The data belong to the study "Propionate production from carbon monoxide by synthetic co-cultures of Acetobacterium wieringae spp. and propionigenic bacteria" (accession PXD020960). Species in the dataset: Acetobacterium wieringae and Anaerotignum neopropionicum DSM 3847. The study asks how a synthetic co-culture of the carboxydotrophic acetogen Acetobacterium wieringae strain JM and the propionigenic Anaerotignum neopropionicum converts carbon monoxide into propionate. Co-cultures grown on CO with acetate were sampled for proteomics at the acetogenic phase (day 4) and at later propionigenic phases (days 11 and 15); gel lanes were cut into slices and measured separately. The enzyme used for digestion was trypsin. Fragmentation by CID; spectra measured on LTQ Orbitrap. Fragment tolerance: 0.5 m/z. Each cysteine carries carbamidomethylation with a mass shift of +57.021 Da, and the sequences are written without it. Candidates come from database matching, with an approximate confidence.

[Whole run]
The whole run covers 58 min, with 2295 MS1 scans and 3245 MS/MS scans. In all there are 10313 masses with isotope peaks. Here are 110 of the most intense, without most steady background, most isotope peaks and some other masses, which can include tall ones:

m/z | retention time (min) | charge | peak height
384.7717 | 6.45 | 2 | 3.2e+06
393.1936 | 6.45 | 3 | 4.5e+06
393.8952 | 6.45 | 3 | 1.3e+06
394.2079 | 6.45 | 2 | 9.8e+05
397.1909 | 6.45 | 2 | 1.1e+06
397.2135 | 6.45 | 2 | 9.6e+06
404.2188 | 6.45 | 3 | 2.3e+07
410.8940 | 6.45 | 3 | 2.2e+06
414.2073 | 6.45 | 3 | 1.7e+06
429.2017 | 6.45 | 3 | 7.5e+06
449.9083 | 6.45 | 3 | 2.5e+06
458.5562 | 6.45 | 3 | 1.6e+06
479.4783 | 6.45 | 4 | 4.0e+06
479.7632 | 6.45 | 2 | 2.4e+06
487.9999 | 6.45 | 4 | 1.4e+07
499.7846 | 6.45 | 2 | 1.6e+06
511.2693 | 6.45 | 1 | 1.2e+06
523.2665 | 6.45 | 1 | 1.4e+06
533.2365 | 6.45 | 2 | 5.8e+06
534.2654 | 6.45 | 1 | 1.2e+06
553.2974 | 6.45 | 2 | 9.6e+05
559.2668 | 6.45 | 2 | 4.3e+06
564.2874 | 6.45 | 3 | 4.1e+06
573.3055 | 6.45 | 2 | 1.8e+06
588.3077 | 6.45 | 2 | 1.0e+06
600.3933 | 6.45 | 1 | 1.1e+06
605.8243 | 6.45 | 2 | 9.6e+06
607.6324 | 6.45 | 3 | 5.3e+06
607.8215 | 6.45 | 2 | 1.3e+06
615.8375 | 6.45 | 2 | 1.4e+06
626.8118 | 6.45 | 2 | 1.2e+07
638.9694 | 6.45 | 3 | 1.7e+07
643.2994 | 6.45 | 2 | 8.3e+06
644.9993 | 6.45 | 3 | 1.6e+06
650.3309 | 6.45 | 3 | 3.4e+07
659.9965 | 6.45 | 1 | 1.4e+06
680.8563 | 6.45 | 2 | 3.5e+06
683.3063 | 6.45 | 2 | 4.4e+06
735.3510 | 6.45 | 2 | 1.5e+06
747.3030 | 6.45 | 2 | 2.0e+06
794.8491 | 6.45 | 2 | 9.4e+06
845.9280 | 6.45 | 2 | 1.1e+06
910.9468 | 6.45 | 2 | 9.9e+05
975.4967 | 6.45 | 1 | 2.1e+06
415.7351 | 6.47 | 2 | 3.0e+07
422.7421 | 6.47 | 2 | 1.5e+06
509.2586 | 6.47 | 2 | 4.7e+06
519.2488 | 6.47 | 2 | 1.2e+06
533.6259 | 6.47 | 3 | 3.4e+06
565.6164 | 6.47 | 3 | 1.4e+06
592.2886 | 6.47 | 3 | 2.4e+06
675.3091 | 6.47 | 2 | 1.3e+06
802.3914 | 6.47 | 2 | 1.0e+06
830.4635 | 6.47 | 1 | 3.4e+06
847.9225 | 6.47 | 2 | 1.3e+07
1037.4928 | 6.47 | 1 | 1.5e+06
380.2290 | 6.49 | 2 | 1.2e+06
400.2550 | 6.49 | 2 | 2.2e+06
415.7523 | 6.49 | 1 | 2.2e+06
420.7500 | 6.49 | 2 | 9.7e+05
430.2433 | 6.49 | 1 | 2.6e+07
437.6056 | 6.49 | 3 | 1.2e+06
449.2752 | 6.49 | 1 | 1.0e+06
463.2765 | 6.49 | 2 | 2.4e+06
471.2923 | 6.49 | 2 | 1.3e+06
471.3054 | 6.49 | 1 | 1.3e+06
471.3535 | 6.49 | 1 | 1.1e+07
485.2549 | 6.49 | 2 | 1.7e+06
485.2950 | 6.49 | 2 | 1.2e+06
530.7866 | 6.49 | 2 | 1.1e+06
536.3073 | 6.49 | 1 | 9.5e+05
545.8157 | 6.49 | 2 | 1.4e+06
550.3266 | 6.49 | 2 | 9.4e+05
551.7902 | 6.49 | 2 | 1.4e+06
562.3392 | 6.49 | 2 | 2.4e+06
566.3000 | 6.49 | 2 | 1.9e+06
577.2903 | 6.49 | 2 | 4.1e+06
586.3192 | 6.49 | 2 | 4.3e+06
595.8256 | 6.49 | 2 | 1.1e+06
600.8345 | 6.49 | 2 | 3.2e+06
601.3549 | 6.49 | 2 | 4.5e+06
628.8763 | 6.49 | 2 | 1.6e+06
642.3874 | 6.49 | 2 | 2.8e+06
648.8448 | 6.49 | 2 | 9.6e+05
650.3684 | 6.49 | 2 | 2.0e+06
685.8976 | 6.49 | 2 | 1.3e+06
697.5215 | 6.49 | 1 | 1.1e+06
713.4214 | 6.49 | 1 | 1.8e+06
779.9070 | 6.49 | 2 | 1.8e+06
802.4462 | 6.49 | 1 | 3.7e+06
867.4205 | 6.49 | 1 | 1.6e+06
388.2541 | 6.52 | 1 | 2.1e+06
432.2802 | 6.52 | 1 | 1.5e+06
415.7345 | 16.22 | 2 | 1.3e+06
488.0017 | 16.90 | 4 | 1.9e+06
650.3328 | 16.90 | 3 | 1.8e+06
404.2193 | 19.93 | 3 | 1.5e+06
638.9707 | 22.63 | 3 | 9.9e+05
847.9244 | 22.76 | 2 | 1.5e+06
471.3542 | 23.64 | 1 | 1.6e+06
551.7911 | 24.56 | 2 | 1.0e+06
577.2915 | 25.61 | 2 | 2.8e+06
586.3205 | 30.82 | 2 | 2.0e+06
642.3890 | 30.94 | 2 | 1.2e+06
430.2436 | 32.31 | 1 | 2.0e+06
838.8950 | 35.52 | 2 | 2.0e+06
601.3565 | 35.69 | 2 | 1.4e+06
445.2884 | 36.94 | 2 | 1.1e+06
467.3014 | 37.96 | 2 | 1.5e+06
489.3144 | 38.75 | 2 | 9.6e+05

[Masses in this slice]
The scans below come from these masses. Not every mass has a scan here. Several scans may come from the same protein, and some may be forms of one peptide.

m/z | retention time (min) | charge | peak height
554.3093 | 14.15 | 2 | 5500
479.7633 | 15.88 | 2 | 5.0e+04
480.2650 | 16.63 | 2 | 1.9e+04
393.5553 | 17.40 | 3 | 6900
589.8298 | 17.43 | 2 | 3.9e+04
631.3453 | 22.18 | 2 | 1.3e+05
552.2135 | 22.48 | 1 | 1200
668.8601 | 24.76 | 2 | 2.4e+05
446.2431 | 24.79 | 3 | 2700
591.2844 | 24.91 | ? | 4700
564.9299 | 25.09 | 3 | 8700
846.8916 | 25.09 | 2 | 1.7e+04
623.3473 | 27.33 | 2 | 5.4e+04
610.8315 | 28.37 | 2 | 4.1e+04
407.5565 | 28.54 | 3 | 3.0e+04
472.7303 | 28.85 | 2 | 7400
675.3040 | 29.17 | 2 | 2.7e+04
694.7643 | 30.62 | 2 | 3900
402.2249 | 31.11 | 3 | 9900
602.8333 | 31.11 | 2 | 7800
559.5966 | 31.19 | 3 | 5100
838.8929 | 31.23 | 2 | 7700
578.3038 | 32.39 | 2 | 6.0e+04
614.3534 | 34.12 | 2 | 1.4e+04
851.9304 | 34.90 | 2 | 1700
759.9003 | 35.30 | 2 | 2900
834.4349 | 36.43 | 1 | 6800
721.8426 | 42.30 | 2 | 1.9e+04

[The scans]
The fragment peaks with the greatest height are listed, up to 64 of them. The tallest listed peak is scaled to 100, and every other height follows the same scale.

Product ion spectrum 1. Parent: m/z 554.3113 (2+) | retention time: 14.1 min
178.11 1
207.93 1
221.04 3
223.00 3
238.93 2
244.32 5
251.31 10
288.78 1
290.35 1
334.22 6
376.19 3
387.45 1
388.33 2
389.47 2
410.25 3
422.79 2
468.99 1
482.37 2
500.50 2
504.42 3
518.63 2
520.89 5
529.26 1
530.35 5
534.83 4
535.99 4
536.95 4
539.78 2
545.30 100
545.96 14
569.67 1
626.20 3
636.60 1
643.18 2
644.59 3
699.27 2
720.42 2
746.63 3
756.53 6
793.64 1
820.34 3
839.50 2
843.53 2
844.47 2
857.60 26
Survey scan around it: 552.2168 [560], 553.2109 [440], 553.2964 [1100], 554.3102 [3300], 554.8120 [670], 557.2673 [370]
Best hit: LHTLSPAPGSK, 0.90
Identified fragments:
- 756.53: y8
- 857.60: y9
- 251.31: b2
- 334.22: b3-18
- 545.30: p-18^2

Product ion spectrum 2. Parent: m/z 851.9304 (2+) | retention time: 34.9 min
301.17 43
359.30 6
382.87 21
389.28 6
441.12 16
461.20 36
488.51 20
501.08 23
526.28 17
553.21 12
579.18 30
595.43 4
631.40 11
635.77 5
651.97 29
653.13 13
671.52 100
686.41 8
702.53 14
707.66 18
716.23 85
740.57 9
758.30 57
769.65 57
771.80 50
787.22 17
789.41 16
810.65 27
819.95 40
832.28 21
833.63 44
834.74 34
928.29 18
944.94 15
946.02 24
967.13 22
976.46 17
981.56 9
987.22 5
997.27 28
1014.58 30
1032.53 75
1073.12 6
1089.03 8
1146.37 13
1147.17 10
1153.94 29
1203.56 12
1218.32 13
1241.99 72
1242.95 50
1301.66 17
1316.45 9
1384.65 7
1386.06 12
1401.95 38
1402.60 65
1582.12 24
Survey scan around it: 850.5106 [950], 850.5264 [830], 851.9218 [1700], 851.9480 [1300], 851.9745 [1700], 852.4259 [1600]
Best hit: SANVELLM(ox)ASPLCPGK, 0.90
Identified fragments:
- 301.17: y3
- 461.20: y4
- 671.52: y6
- 758.30: y7
- 976.46: y9
- 716.23: y13^2
- 501.08: b5
- 1032.53: b10
- 1402.60: b13
- 928.29: b9-17
- 1384.65: b13-18

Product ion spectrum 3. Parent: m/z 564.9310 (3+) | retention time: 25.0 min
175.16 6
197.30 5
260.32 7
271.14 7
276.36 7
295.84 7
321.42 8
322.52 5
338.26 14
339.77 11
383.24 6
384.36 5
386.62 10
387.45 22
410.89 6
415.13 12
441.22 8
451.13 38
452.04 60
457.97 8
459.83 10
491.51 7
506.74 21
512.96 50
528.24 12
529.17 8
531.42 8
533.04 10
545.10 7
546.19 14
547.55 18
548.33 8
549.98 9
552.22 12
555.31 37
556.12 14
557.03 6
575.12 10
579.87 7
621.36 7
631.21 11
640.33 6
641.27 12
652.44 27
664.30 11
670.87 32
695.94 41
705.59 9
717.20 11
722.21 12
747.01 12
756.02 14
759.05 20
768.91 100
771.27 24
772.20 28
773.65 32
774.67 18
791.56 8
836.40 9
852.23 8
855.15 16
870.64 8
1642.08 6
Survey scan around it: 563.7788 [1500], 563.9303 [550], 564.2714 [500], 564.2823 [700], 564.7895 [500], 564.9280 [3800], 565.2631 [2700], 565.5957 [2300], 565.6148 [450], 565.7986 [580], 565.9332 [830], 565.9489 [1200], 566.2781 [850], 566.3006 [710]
Best hit: GVPVVCCGEAM(ox)QELK, 0.90
Identified fragments:
- 260.32: y2
- 664.30: y5
- 621.36: y10^2
- 670.87: y11^2
- 768.91: y13^2
- 772.20: b7
- 386.62: b7^2
- 415.13: b8^2
- 773.65: b14^2
- 579.87: b11-18^2
- 452.04: b5 or y8-18^2
- 717.20: b13^2 or y6-18

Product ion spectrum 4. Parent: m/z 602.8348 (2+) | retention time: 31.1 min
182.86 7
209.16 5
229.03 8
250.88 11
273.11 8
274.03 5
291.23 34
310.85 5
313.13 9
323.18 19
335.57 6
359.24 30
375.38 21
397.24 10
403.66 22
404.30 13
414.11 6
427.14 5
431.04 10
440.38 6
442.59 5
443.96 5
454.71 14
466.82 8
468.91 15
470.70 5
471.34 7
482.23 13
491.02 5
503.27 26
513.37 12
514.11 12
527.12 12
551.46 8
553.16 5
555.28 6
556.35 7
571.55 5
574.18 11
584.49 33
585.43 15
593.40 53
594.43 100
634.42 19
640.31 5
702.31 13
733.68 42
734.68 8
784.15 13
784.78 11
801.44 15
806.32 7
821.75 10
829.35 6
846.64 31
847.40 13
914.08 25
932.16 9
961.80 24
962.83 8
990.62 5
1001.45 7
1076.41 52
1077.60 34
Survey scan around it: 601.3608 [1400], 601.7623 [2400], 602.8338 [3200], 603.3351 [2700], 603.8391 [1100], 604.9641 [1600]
Best hit: KDDIVMVISGK, 0.99
Identified fragments:
- 291.23: y3
- 404.30: y4
- 503.27: y5
- 634.42: y6
- 733.68: y7
- 846.64: y8
- 961.80: y9
- 1076.41: y10
- 359.24: b3
- 571.55: b5
- 702.31: b6
- 801.44: b7
- 1001.45: b9
- 273.11: y3-18
- 593.40: p-18^2
- 734.68: y7+i
- 962.83: y9+i
- 1077.60: y10+i

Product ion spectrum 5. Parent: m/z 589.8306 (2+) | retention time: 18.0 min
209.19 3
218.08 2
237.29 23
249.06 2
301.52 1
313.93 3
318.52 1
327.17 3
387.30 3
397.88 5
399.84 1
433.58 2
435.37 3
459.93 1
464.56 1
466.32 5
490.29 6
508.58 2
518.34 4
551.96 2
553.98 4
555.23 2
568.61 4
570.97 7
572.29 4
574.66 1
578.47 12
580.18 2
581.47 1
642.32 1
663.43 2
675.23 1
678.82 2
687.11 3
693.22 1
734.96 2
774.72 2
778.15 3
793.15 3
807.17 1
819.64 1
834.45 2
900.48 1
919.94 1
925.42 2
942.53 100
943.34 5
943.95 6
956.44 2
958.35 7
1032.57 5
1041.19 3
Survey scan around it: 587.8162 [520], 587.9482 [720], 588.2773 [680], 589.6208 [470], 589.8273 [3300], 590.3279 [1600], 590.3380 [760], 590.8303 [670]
Best hit: HVPVVTVEGNK, 0.90
Identified fragments:
- 942.53: y9
- 237.29: b2
- 1032.57: b10
- 925.42: y9-17
- 209.19: a2
- 943.34: y9+i

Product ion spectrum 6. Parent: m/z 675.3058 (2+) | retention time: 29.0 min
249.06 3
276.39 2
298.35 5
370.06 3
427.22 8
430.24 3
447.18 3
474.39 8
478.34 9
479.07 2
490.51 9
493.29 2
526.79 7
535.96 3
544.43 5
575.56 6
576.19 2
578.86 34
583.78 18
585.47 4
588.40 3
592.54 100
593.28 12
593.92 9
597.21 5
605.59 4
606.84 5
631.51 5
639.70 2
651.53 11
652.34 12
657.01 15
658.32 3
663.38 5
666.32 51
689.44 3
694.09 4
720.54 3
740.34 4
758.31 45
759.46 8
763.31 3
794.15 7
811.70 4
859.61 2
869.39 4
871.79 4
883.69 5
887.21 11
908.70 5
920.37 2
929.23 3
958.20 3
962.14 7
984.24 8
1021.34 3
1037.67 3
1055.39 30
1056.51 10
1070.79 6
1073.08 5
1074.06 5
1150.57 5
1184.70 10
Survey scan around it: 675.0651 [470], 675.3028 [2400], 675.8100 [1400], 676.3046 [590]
Best hit: YLDHTGAPEAEF, 0.99
Identified fragments:
- 663.38: y6
- 593.92: y11^2
- 758.31: b7
- 984.24: b9
- 1055.39: b10
- 1184.70: b11
- 740.34: b7-18
- 583.78: b11-18^2
- 249.06: a2
- 592.54: y5 or b11^2
- 666.32: p-18^2
- 759.46: b7+i
- 1056.51: b10+i

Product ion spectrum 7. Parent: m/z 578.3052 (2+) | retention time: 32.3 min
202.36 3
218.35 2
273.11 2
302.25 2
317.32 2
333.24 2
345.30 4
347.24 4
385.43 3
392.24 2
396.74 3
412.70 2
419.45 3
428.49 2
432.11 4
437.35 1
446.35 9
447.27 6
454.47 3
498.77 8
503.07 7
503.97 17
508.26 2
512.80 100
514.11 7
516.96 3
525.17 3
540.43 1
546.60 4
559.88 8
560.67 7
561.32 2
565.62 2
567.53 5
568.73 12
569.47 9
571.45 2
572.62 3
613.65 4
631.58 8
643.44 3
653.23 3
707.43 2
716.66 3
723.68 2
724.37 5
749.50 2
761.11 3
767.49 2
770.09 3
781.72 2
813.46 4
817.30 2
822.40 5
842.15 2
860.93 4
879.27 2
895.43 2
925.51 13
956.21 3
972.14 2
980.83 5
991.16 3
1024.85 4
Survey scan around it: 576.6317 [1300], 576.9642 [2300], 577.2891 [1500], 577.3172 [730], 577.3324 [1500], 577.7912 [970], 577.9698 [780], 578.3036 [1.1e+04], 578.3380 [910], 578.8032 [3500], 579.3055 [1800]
Best hit: QEGPIQASNVL, 0.90
Identified fragments:
- 345.30: y3
- 724.37: b7
- 925.51: b9
- 569.47: p-18^2

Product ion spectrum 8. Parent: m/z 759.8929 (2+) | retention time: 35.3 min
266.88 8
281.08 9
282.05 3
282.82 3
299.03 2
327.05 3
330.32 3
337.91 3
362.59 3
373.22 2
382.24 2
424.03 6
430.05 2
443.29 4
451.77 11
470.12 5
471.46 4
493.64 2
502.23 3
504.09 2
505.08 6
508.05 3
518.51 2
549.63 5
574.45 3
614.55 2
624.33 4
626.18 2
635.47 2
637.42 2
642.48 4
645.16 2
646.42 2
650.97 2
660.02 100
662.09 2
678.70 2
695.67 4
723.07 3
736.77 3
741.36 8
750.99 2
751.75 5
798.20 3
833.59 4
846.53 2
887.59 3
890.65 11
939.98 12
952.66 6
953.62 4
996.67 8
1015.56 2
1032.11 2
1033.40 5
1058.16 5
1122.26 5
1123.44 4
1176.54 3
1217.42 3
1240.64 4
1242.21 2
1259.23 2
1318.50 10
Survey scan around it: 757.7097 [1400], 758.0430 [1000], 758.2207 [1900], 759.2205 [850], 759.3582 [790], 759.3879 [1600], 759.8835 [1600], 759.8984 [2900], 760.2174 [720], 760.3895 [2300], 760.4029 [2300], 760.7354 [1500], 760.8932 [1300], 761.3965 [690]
Best hit: SIPVGIESTDEMLK, 0.90
Identified fragments:
- 1318.50: y12
- 660.02: y12^2
- 502.23: y4-18
- 281.08: b3-17

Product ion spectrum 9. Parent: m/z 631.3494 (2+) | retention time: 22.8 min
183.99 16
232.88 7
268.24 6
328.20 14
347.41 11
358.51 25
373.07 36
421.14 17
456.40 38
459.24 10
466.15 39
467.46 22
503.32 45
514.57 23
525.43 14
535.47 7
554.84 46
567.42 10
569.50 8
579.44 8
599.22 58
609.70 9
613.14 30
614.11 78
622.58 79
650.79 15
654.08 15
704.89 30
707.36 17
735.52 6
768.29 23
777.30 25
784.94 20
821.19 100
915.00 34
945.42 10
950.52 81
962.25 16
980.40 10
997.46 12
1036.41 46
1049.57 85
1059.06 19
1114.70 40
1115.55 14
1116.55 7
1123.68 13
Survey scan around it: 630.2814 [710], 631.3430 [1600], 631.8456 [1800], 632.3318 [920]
Best hit: VLVENVNM(ox)VTK, 0.99
Identified fragments:
- 707.36: y6
- 821.19: y7
- 950.52: y8
- 1049.57: y9
- 525.43: y9^2
- 654.08: b6
- 768.29: b7
- 997.46: b9-17
- 622.58: p-18^2

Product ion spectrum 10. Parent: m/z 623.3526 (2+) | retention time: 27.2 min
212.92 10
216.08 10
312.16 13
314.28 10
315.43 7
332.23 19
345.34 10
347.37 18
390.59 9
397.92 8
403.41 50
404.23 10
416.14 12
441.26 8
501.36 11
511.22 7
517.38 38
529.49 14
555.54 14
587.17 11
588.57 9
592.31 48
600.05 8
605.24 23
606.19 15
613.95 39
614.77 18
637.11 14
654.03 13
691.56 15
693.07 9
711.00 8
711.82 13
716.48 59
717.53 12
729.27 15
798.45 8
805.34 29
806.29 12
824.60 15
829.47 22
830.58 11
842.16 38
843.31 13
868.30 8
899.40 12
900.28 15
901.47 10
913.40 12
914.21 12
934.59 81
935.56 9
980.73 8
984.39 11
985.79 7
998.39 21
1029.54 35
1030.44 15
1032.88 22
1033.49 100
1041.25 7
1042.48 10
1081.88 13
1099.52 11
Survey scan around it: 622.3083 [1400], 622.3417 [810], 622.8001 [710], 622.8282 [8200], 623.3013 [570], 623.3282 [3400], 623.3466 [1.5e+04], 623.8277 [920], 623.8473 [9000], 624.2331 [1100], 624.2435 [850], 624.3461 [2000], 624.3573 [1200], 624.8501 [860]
Compared with scan 9, this peptide measures about 15.99 Da lighter. Shifted by that mass, divided by the ion's charge: scan 9's y6 to 691.56, y7 to 805.34, y8 to 934.59, y9 to 1033.49, y9^2 to 517.38.
Best hit: VLVENVNMVTK, 0.99
Identified fragments:
- 347.37: y3
- 592.31: y5
- 691.56: y6
- 805.34: y7
- 403.41: y7^2
- 934.59: y8
- 1033.49: y9
- 517.38: y9^2
- 312.16: b3
- 441.26: b4
- 555.54: b5
- 899.40: b8
- 998.39: b9
- 1099.52: b10
- 980.73: b9-18
- 613.95: p-18^2
- 806.29: y7+i
- 935.56: y8+i

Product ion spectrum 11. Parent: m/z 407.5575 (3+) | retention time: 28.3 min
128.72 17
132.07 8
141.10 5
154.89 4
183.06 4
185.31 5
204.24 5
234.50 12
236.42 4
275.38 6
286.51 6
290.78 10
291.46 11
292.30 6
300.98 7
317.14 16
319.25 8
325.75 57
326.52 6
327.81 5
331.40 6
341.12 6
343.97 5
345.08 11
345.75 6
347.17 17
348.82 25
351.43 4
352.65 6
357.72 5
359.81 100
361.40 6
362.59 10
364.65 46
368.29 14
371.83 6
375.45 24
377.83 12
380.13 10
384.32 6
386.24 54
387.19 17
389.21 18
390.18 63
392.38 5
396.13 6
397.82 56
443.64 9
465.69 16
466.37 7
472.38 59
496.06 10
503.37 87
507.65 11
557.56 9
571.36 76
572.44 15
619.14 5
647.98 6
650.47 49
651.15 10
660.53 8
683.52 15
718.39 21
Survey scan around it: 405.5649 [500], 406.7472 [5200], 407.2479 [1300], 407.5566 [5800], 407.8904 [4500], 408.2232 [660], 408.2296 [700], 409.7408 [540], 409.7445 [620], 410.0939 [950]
Against scan 4, the neutral mass is about 16.00 Da heavier. Recurring here: that scan's b5 and y5. Moved by the same mass: scan 4's b6 to 718.39, y6 to 650.47.
Best hit: KDDIVM(ox)VISGK, 0.95
Identified fragments:
- 204.24: y2
- 503.37: y5
- 650.47: y6
- 325.75: y6^2
- 375.45: y7^2
- 472.38: b4
- 571.36: b5
- 718.39: b6
- 359.81: b6^2
- 465.69: b8^2
- 386.24: y4-18
- 387.19: y4-18+i
- 572.44: b5+i

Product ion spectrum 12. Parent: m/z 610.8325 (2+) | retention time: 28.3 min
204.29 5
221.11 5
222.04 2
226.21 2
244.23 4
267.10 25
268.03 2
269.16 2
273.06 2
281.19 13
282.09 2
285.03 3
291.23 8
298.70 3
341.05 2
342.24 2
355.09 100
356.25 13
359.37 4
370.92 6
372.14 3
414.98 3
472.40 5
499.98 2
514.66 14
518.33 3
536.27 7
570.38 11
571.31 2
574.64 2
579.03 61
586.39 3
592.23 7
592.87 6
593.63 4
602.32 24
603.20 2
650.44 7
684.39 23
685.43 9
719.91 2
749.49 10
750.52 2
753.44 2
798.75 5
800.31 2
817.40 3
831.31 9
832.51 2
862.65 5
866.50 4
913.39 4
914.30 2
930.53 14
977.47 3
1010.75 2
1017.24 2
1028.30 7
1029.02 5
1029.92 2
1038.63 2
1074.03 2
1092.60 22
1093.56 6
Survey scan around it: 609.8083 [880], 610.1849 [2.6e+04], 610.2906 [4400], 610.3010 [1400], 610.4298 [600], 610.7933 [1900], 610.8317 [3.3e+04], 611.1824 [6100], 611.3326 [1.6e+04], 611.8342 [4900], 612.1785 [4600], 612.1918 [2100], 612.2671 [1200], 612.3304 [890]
Same neutral mass as scan 11, in a different charge state and at about the same time. Recurring here: that scan's b4, y2 and y6.
Best hit: KDDIVM(ox)VISGK, 0.99
Identified fragments:
- 204.29: y2
- 291.23: y3
- 650.44: y6
- 749.49: y7
- 862.65: y8
- 1092.60: y10
- 244.23: b2
- 472.40: b4
- 817.40: b7
- 930.53: b8
- 226.21: b2-18
- 342.24: b3-17
- 750.52: y7+i
- 1093.56: y10+i

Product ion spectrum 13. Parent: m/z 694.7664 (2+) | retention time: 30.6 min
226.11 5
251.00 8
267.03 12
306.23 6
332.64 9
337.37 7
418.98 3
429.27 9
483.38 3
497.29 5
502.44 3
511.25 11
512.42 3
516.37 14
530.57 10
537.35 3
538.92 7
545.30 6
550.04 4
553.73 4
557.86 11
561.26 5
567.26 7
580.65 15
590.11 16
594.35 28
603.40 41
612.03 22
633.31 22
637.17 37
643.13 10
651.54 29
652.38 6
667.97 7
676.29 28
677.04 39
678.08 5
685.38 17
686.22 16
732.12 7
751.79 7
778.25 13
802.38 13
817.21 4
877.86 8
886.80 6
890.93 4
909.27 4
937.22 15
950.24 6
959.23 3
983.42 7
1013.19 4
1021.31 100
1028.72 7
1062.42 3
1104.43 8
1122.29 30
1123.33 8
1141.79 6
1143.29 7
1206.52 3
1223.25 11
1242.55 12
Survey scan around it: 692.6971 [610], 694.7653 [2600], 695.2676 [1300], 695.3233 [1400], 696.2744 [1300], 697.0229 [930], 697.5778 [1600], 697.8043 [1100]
Best hit: DYCGDHCITTF, 0.95
Identified fragments:
- 267.03: y2
- 778.25: y6
- 950.24: y8
- 637.17: y10^2
- 1021.31: b8
- 511.25: b8^2
- 1122.29: b9
- 1223.25: b10
- 1104.43: b9-18
- 251.00: a2
- 1123.33: b9+i

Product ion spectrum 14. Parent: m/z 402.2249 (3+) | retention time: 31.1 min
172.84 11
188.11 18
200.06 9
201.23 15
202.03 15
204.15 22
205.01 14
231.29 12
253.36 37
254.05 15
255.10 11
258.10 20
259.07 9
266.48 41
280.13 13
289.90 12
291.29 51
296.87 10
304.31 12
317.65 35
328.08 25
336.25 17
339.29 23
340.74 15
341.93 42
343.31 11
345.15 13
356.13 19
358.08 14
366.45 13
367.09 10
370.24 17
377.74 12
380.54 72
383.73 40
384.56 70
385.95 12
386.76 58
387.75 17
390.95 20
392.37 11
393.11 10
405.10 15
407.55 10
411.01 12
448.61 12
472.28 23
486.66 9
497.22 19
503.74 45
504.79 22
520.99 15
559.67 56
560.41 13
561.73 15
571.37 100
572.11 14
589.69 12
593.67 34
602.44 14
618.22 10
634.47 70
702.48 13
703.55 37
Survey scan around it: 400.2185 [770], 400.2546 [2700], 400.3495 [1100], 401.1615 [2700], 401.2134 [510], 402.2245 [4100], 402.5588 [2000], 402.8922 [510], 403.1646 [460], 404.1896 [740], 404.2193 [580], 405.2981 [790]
Same neutral mass as scan 4, at another charge and at about the same time. Recurring here: that scan's b5, b6, y3 and y6.
Best hit: KDDIVMVISGK, 0.85
Identified fragments:
- 204.15: y2
- 291.29: y3
- 634.47: y6
- 317.65: y6^2
- 472.28: b4
- 571.37: b5
- 702.48: b6

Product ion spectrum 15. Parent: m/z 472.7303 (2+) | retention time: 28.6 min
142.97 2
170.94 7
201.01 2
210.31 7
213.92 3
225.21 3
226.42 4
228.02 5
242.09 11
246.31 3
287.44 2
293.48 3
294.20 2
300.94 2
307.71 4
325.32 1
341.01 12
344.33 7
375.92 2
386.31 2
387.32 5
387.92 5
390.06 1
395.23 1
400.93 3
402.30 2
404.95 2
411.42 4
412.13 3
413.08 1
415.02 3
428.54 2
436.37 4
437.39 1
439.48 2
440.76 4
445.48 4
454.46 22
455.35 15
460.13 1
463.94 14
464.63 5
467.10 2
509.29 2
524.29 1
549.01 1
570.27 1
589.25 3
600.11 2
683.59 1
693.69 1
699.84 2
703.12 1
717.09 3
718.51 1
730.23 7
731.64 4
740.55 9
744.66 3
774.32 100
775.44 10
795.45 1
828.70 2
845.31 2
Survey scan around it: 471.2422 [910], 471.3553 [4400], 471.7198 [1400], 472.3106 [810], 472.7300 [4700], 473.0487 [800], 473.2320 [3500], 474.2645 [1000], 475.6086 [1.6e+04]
Best hit: AVGFM(ox)EFK, 0.50
Identified fragments:
- 717.09: y5
- 774.32: y6
- 170.94: b2
- 228.02: b3
- 463.94: p-18^2
- 775.44: y6+i

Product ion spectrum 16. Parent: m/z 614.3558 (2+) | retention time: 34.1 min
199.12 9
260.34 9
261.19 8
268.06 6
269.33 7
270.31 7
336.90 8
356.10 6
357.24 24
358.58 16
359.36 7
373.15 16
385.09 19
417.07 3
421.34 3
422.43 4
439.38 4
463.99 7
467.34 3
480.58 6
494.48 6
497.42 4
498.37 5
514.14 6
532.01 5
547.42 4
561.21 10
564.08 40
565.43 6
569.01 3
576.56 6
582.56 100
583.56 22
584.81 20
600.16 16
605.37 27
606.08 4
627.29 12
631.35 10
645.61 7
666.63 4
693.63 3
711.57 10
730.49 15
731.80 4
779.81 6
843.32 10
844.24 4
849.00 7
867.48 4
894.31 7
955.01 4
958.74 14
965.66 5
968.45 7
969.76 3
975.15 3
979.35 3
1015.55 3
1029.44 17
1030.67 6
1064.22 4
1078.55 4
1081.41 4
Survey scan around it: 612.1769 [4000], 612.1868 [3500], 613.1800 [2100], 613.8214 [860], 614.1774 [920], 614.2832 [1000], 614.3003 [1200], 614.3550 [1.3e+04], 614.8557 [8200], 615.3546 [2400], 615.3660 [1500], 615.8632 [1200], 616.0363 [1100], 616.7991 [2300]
Best hit: TPADIM(ox)PLIIK, 0.99
Identified fragments:
- 260.34: y2
- 373.15: y3
- 730.49: y6
- 843.32: y7
- 958.74: y8
- 1029.44: y9
- 564.08: y10^2
- 199.12: b2
- 385.09: b4
- 498.37: b5
- 968.45: b9
- 565.43: y5-18
- 627.29: b6-18
- 357.24: a4
- 605.37: p-18^2
- 844.24: y7+i

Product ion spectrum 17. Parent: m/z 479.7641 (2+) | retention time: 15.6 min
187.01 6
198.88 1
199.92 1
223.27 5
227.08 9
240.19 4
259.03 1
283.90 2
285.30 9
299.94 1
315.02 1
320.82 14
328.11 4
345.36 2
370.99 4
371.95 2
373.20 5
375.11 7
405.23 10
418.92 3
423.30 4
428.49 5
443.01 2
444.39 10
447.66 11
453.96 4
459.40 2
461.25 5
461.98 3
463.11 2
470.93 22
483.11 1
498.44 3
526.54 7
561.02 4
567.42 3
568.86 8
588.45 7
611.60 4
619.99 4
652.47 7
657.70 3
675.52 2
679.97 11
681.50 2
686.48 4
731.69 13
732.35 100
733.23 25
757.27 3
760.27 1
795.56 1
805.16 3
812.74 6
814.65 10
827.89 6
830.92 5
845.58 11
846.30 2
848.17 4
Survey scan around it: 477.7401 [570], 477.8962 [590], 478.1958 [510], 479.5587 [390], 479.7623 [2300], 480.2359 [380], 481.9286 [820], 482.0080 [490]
Best hit: ILGNGEVEK, 0.80
Identified fragments:
- 375.11: y3
- 732.35: y7
- 845.58: y8
- 227.08: b2
- 470.93: p-18^2
- 733.23: y7+i

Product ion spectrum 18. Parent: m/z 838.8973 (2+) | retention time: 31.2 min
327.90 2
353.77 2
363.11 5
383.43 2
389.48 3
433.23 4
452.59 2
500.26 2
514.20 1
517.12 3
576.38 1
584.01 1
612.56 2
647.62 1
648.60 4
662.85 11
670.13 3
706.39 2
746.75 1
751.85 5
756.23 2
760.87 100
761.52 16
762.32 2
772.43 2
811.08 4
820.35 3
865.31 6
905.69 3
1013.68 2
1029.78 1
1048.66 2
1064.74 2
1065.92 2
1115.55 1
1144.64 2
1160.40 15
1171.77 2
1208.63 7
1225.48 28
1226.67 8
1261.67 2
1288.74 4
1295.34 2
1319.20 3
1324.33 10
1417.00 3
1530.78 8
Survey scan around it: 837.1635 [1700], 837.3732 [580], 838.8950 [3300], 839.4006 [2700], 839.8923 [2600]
Against scan 3, this peptide measures about 15.99 Da lighter. Shared peaks include scan 3's b7. Shifted by that mass, divided by the ion's charge: that scan's y5 to 648.60, y11^2 to 662.85, y13^2 to 760.87.
Best hit: GVPVVCCGEAMQELK, 0.99
Identified fragments:
- 389.48: y3
- 648.60: y5
- 905.69: y8
- 1225.48: y10
- 1324.33: y11
- 662.85: y11^2
- 760.87: y13^2
- 612.56: b6
- 772.43: b7
- 1160.40: b11
- 1288.74: b12
- 1530.78: b14
- 500.26: y4-17
- 1208.63: y10-17
- 1226.67: y10+i

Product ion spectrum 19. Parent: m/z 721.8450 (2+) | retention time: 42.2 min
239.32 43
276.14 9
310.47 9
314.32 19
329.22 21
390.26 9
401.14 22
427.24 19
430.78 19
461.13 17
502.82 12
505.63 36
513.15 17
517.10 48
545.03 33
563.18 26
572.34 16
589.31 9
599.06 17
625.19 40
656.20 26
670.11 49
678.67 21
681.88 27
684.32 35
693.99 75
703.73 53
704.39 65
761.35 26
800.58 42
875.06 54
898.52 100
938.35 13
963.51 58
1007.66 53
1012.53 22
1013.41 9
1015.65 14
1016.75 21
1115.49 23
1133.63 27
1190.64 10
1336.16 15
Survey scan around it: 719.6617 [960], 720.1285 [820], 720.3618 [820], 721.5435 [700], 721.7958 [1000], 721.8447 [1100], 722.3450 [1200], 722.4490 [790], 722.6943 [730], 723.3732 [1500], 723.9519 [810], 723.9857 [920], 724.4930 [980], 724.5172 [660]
Best hit: unknown

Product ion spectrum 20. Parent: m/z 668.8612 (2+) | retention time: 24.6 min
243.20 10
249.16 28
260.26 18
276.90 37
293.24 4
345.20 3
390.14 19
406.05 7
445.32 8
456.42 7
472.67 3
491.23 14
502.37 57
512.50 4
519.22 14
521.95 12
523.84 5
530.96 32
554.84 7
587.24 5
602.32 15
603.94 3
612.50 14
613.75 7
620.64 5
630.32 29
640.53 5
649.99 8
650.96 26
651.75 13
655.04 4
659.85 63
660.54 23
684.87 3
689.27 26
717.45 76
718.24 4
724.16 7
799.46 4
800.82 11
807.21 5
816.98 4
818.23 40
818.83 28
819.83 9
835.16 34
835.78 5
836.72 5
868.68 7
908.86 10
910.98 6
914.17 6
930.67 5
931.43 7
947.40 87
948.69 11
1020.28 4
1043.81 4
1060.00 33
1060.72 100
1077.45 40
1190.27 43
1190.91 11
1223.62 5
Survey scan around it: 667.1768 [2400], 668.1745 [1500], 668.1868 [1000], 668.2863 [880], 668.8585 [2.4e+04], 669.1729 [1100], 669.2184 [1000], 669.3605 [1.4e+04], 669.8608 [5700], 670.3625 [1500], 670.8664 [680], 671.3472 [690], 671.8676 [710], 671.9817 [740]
Best hit: IYLETSQGGQLK, 0.99
Identified fragments:
- 260.26: y2
- 445.32: y4
- 502.37: y5
- 630.32: y6
- 717.45: y7
- 818.23: y8
- 947.40: y9
- 1060.72: y10
- 530.96: y10^2
- 1223.62: y11
- 612.50: y11^2
- 276.90: b2
- 390.14: b3
- 519.22: b4
- 835.16: b7
- 1077.45: b10
- 243.20: y2-17
- 521.95: y10-18^2
- 602.32: b5-18
- 689.27: b6-18
- 931.43: b9-18
- 249.16: a2
- 491.23: a4
- 659.85: p-18^2

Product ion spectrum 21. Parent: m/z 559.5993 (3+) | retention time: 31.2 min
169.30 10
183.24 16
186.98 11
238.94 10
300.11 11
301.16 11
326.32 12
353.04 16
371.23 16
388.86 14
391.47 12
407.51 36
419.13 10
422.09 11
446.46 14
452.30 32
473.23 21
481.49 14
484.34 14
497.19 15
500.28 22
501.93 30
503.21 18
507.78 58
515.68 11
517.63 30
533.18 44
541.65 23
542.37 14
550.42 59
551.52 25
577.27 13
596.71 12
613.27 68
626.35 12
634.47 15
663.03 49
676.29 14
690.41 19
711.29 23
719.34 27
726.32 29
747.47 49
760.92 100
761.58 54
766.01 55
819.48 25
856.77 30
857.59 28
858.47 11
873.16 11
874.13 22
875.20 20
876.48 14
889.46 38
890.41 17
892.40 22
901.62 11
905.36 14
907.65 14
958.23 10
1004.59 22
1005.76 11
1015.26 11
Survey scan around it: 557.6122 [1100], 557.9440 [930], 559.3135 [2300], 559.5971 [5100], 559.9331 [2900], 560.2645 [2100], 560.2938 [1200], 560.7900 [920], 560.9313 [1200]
Same neutral mass as scan 18, in a different charge state and at about the same time. Recurring here: scan 18's y8, y11^2 and y13^2.
Best hit: GVPVVCCGEAMQELK, 0.99
Identified fragments:
- 719.34: y6
- 905.36: y8
- 533.18: y9^2
- 613.27: y10^2
- 663.03: y11^2
- 760.92: y13^2
- 353.04: b4
- 452.30: b5
- 958.23: b9
- 766.01: b14^2
- 371.23: y3-18
- 500.28: y4-17

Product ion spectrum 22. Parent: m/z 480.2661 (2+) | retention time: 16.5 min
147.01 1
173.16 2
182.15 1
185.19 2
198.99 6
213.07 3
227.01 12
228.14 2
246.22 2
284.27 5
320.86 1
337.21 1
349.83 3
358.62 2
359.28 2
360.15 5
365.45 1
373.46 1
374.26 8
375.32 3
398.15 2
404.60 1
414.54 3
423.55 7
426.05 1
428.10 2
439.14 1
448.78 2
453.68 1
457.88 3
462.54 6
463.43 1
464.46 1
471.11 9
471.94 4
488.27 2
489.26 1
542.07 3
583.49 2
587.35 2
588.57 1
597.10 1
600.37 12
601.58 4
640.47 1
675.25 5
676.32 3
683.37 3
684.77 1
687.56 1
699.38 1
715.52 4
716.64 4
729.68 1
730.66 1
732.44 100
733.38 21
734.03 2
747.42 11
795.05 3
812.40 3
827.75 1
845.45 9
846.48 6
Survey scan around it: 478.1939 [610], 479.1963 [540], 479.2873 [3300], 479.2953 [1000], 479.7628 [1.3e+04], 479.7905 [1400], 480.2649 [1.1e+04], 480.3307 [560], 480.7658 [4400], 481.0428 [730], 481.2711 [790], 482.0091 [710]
Best hit: ILGNGEVEK isolated at M+1, 0.99
Identified fragments:
- 675.25: y6
- 732.44: y7
- 845.45: y8
- 227.01: b2
- 284.27: b3
- 398.15: b4
- 683.37: b7
- 812.40: b8
- 676.32: y6+i
- 733.38: y7+i
- 846.48: y8+i

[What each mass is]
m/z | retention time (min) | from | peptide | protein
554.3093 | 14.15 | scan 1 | LHTLSPAPGSK | rplO
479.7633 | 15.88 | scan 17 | ILGNGEVEK (uncertain) | rplO, if the peptide is right
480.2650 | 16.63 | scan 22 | ILGNGEVEK isolated at M+1 | rplO
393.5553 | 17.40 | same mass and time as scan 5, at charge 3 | HVPVVTVEGNK | Desulfoferrodoxin (A0A136WI22)
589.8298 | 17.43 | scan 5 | HVPVVTVEGNK | Desulfoferrodoxin (A0A136WI22)
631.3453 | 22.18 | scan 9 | VLVENVNM(ox)VTK | rplX
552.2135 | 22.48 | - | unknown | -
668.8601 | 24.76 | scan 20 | IYLETSQGGQLK | Desulfoferrodoxin (A0A136WI22)
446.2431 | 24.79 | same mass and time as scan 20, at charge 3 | IYLETSQGGQLK | Desulfoferrodoxin (A0A136WI22)
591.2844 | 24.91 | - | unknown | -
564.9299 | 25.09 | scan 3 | GVPVVCCGEAM(ox)QELK | Desulfoferrodoxin (A0A136WI22)
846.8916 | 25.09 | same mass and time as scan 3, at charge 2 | GVPVVCCGEAM(ox)QELK | Desulfoferrodoxin (A0A136WI22)
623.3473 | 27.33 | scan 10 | VLVENVNMVTK | rplX
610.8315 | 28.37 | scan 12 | KDDIVM(ox)VISGK | rplX
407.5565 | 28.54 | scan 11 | KDDIVM(ox)VISGK | rplX
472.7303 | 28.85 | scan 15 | AVGFM(ox)EFK (uncertain) | BMC domain-containing protein (A0ABY6HGX6), if the peptide is right
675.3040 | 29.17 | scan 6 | YLDHTGAPEAEF | Desulfoferrodoxin (A0A136WI22)
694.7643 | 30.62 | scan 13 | DYCGDHCITTF | luxS
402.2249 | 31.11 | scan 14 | KDDIVMVISGK | rplX
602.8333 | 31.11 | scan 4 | KDDIVMVISGK | rplX
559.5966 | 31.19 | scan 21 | GVPVVCCGEAMQELK | Desulfoferrodoxin (A0A136WI22)
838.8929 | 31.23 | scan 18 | GVPVVCCGEAMQELK | Desulfoferrodoxin (A0A136WI22)
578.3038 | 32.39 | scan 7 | QEGPIQASNVL | rplX
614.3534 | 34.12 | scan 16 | TPADIM(ox)PLIIK | luxS
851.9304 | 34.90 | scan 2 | SANVELLM(ox)ASPLCPGK | BMC domain-containing protein (A0ABY6HGX6)
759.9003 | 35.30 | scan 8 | SIPVGIESTDEMLK | BMC domain-containing protein (A0ABY6HGX6)
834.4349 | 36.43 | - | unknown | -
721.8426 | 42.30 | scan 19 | unknown | -

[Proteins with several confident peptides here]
- Scans 1 and 22: 2 peptides of Large ribosomal subunit protein uL15 (rplO, A0A1F2PLJ5, Acetobacterium wieringae). These scans cover residues 3-13 and 112-120 of its 147 residues. Scan 17 may belong here too.
- Scans 2 and 8: 2 peptides of BMC domain-containing protein (LNN31_04765, A0ABY6HGX6, Acetobacterium wieringae). These scans cover residues 12-41 of its 182 residues. Scan 15 may belong here too.
- Scans 3, 5, 6, 18, 20 and 21: 4 peptides of Desulfoferrodoxin (dfx_1, A0A136WI22, Anaerotignum neopropionicum). These scans cover residues 22-36, 47-57 and 78-101 of its 126 residues.
- Scans 4, 7, 9, 10, 11, 12 and 14: 3 peptides of Large ribosomal subunit protein uL24 (rplX, A0A1F2PKF2, Acetobacterium wieringae). These scans cover residues 5-15, 33-43 and 59-69 of its 104 residues.
- Scans 13 and 16: 2 peptides of S-ribosylhomocysteine lyase (luxS, A0A1F2PDQ8, Acetobacterium wieringae). These scans cover residues 24-34 and 94-104 of its 159 residues.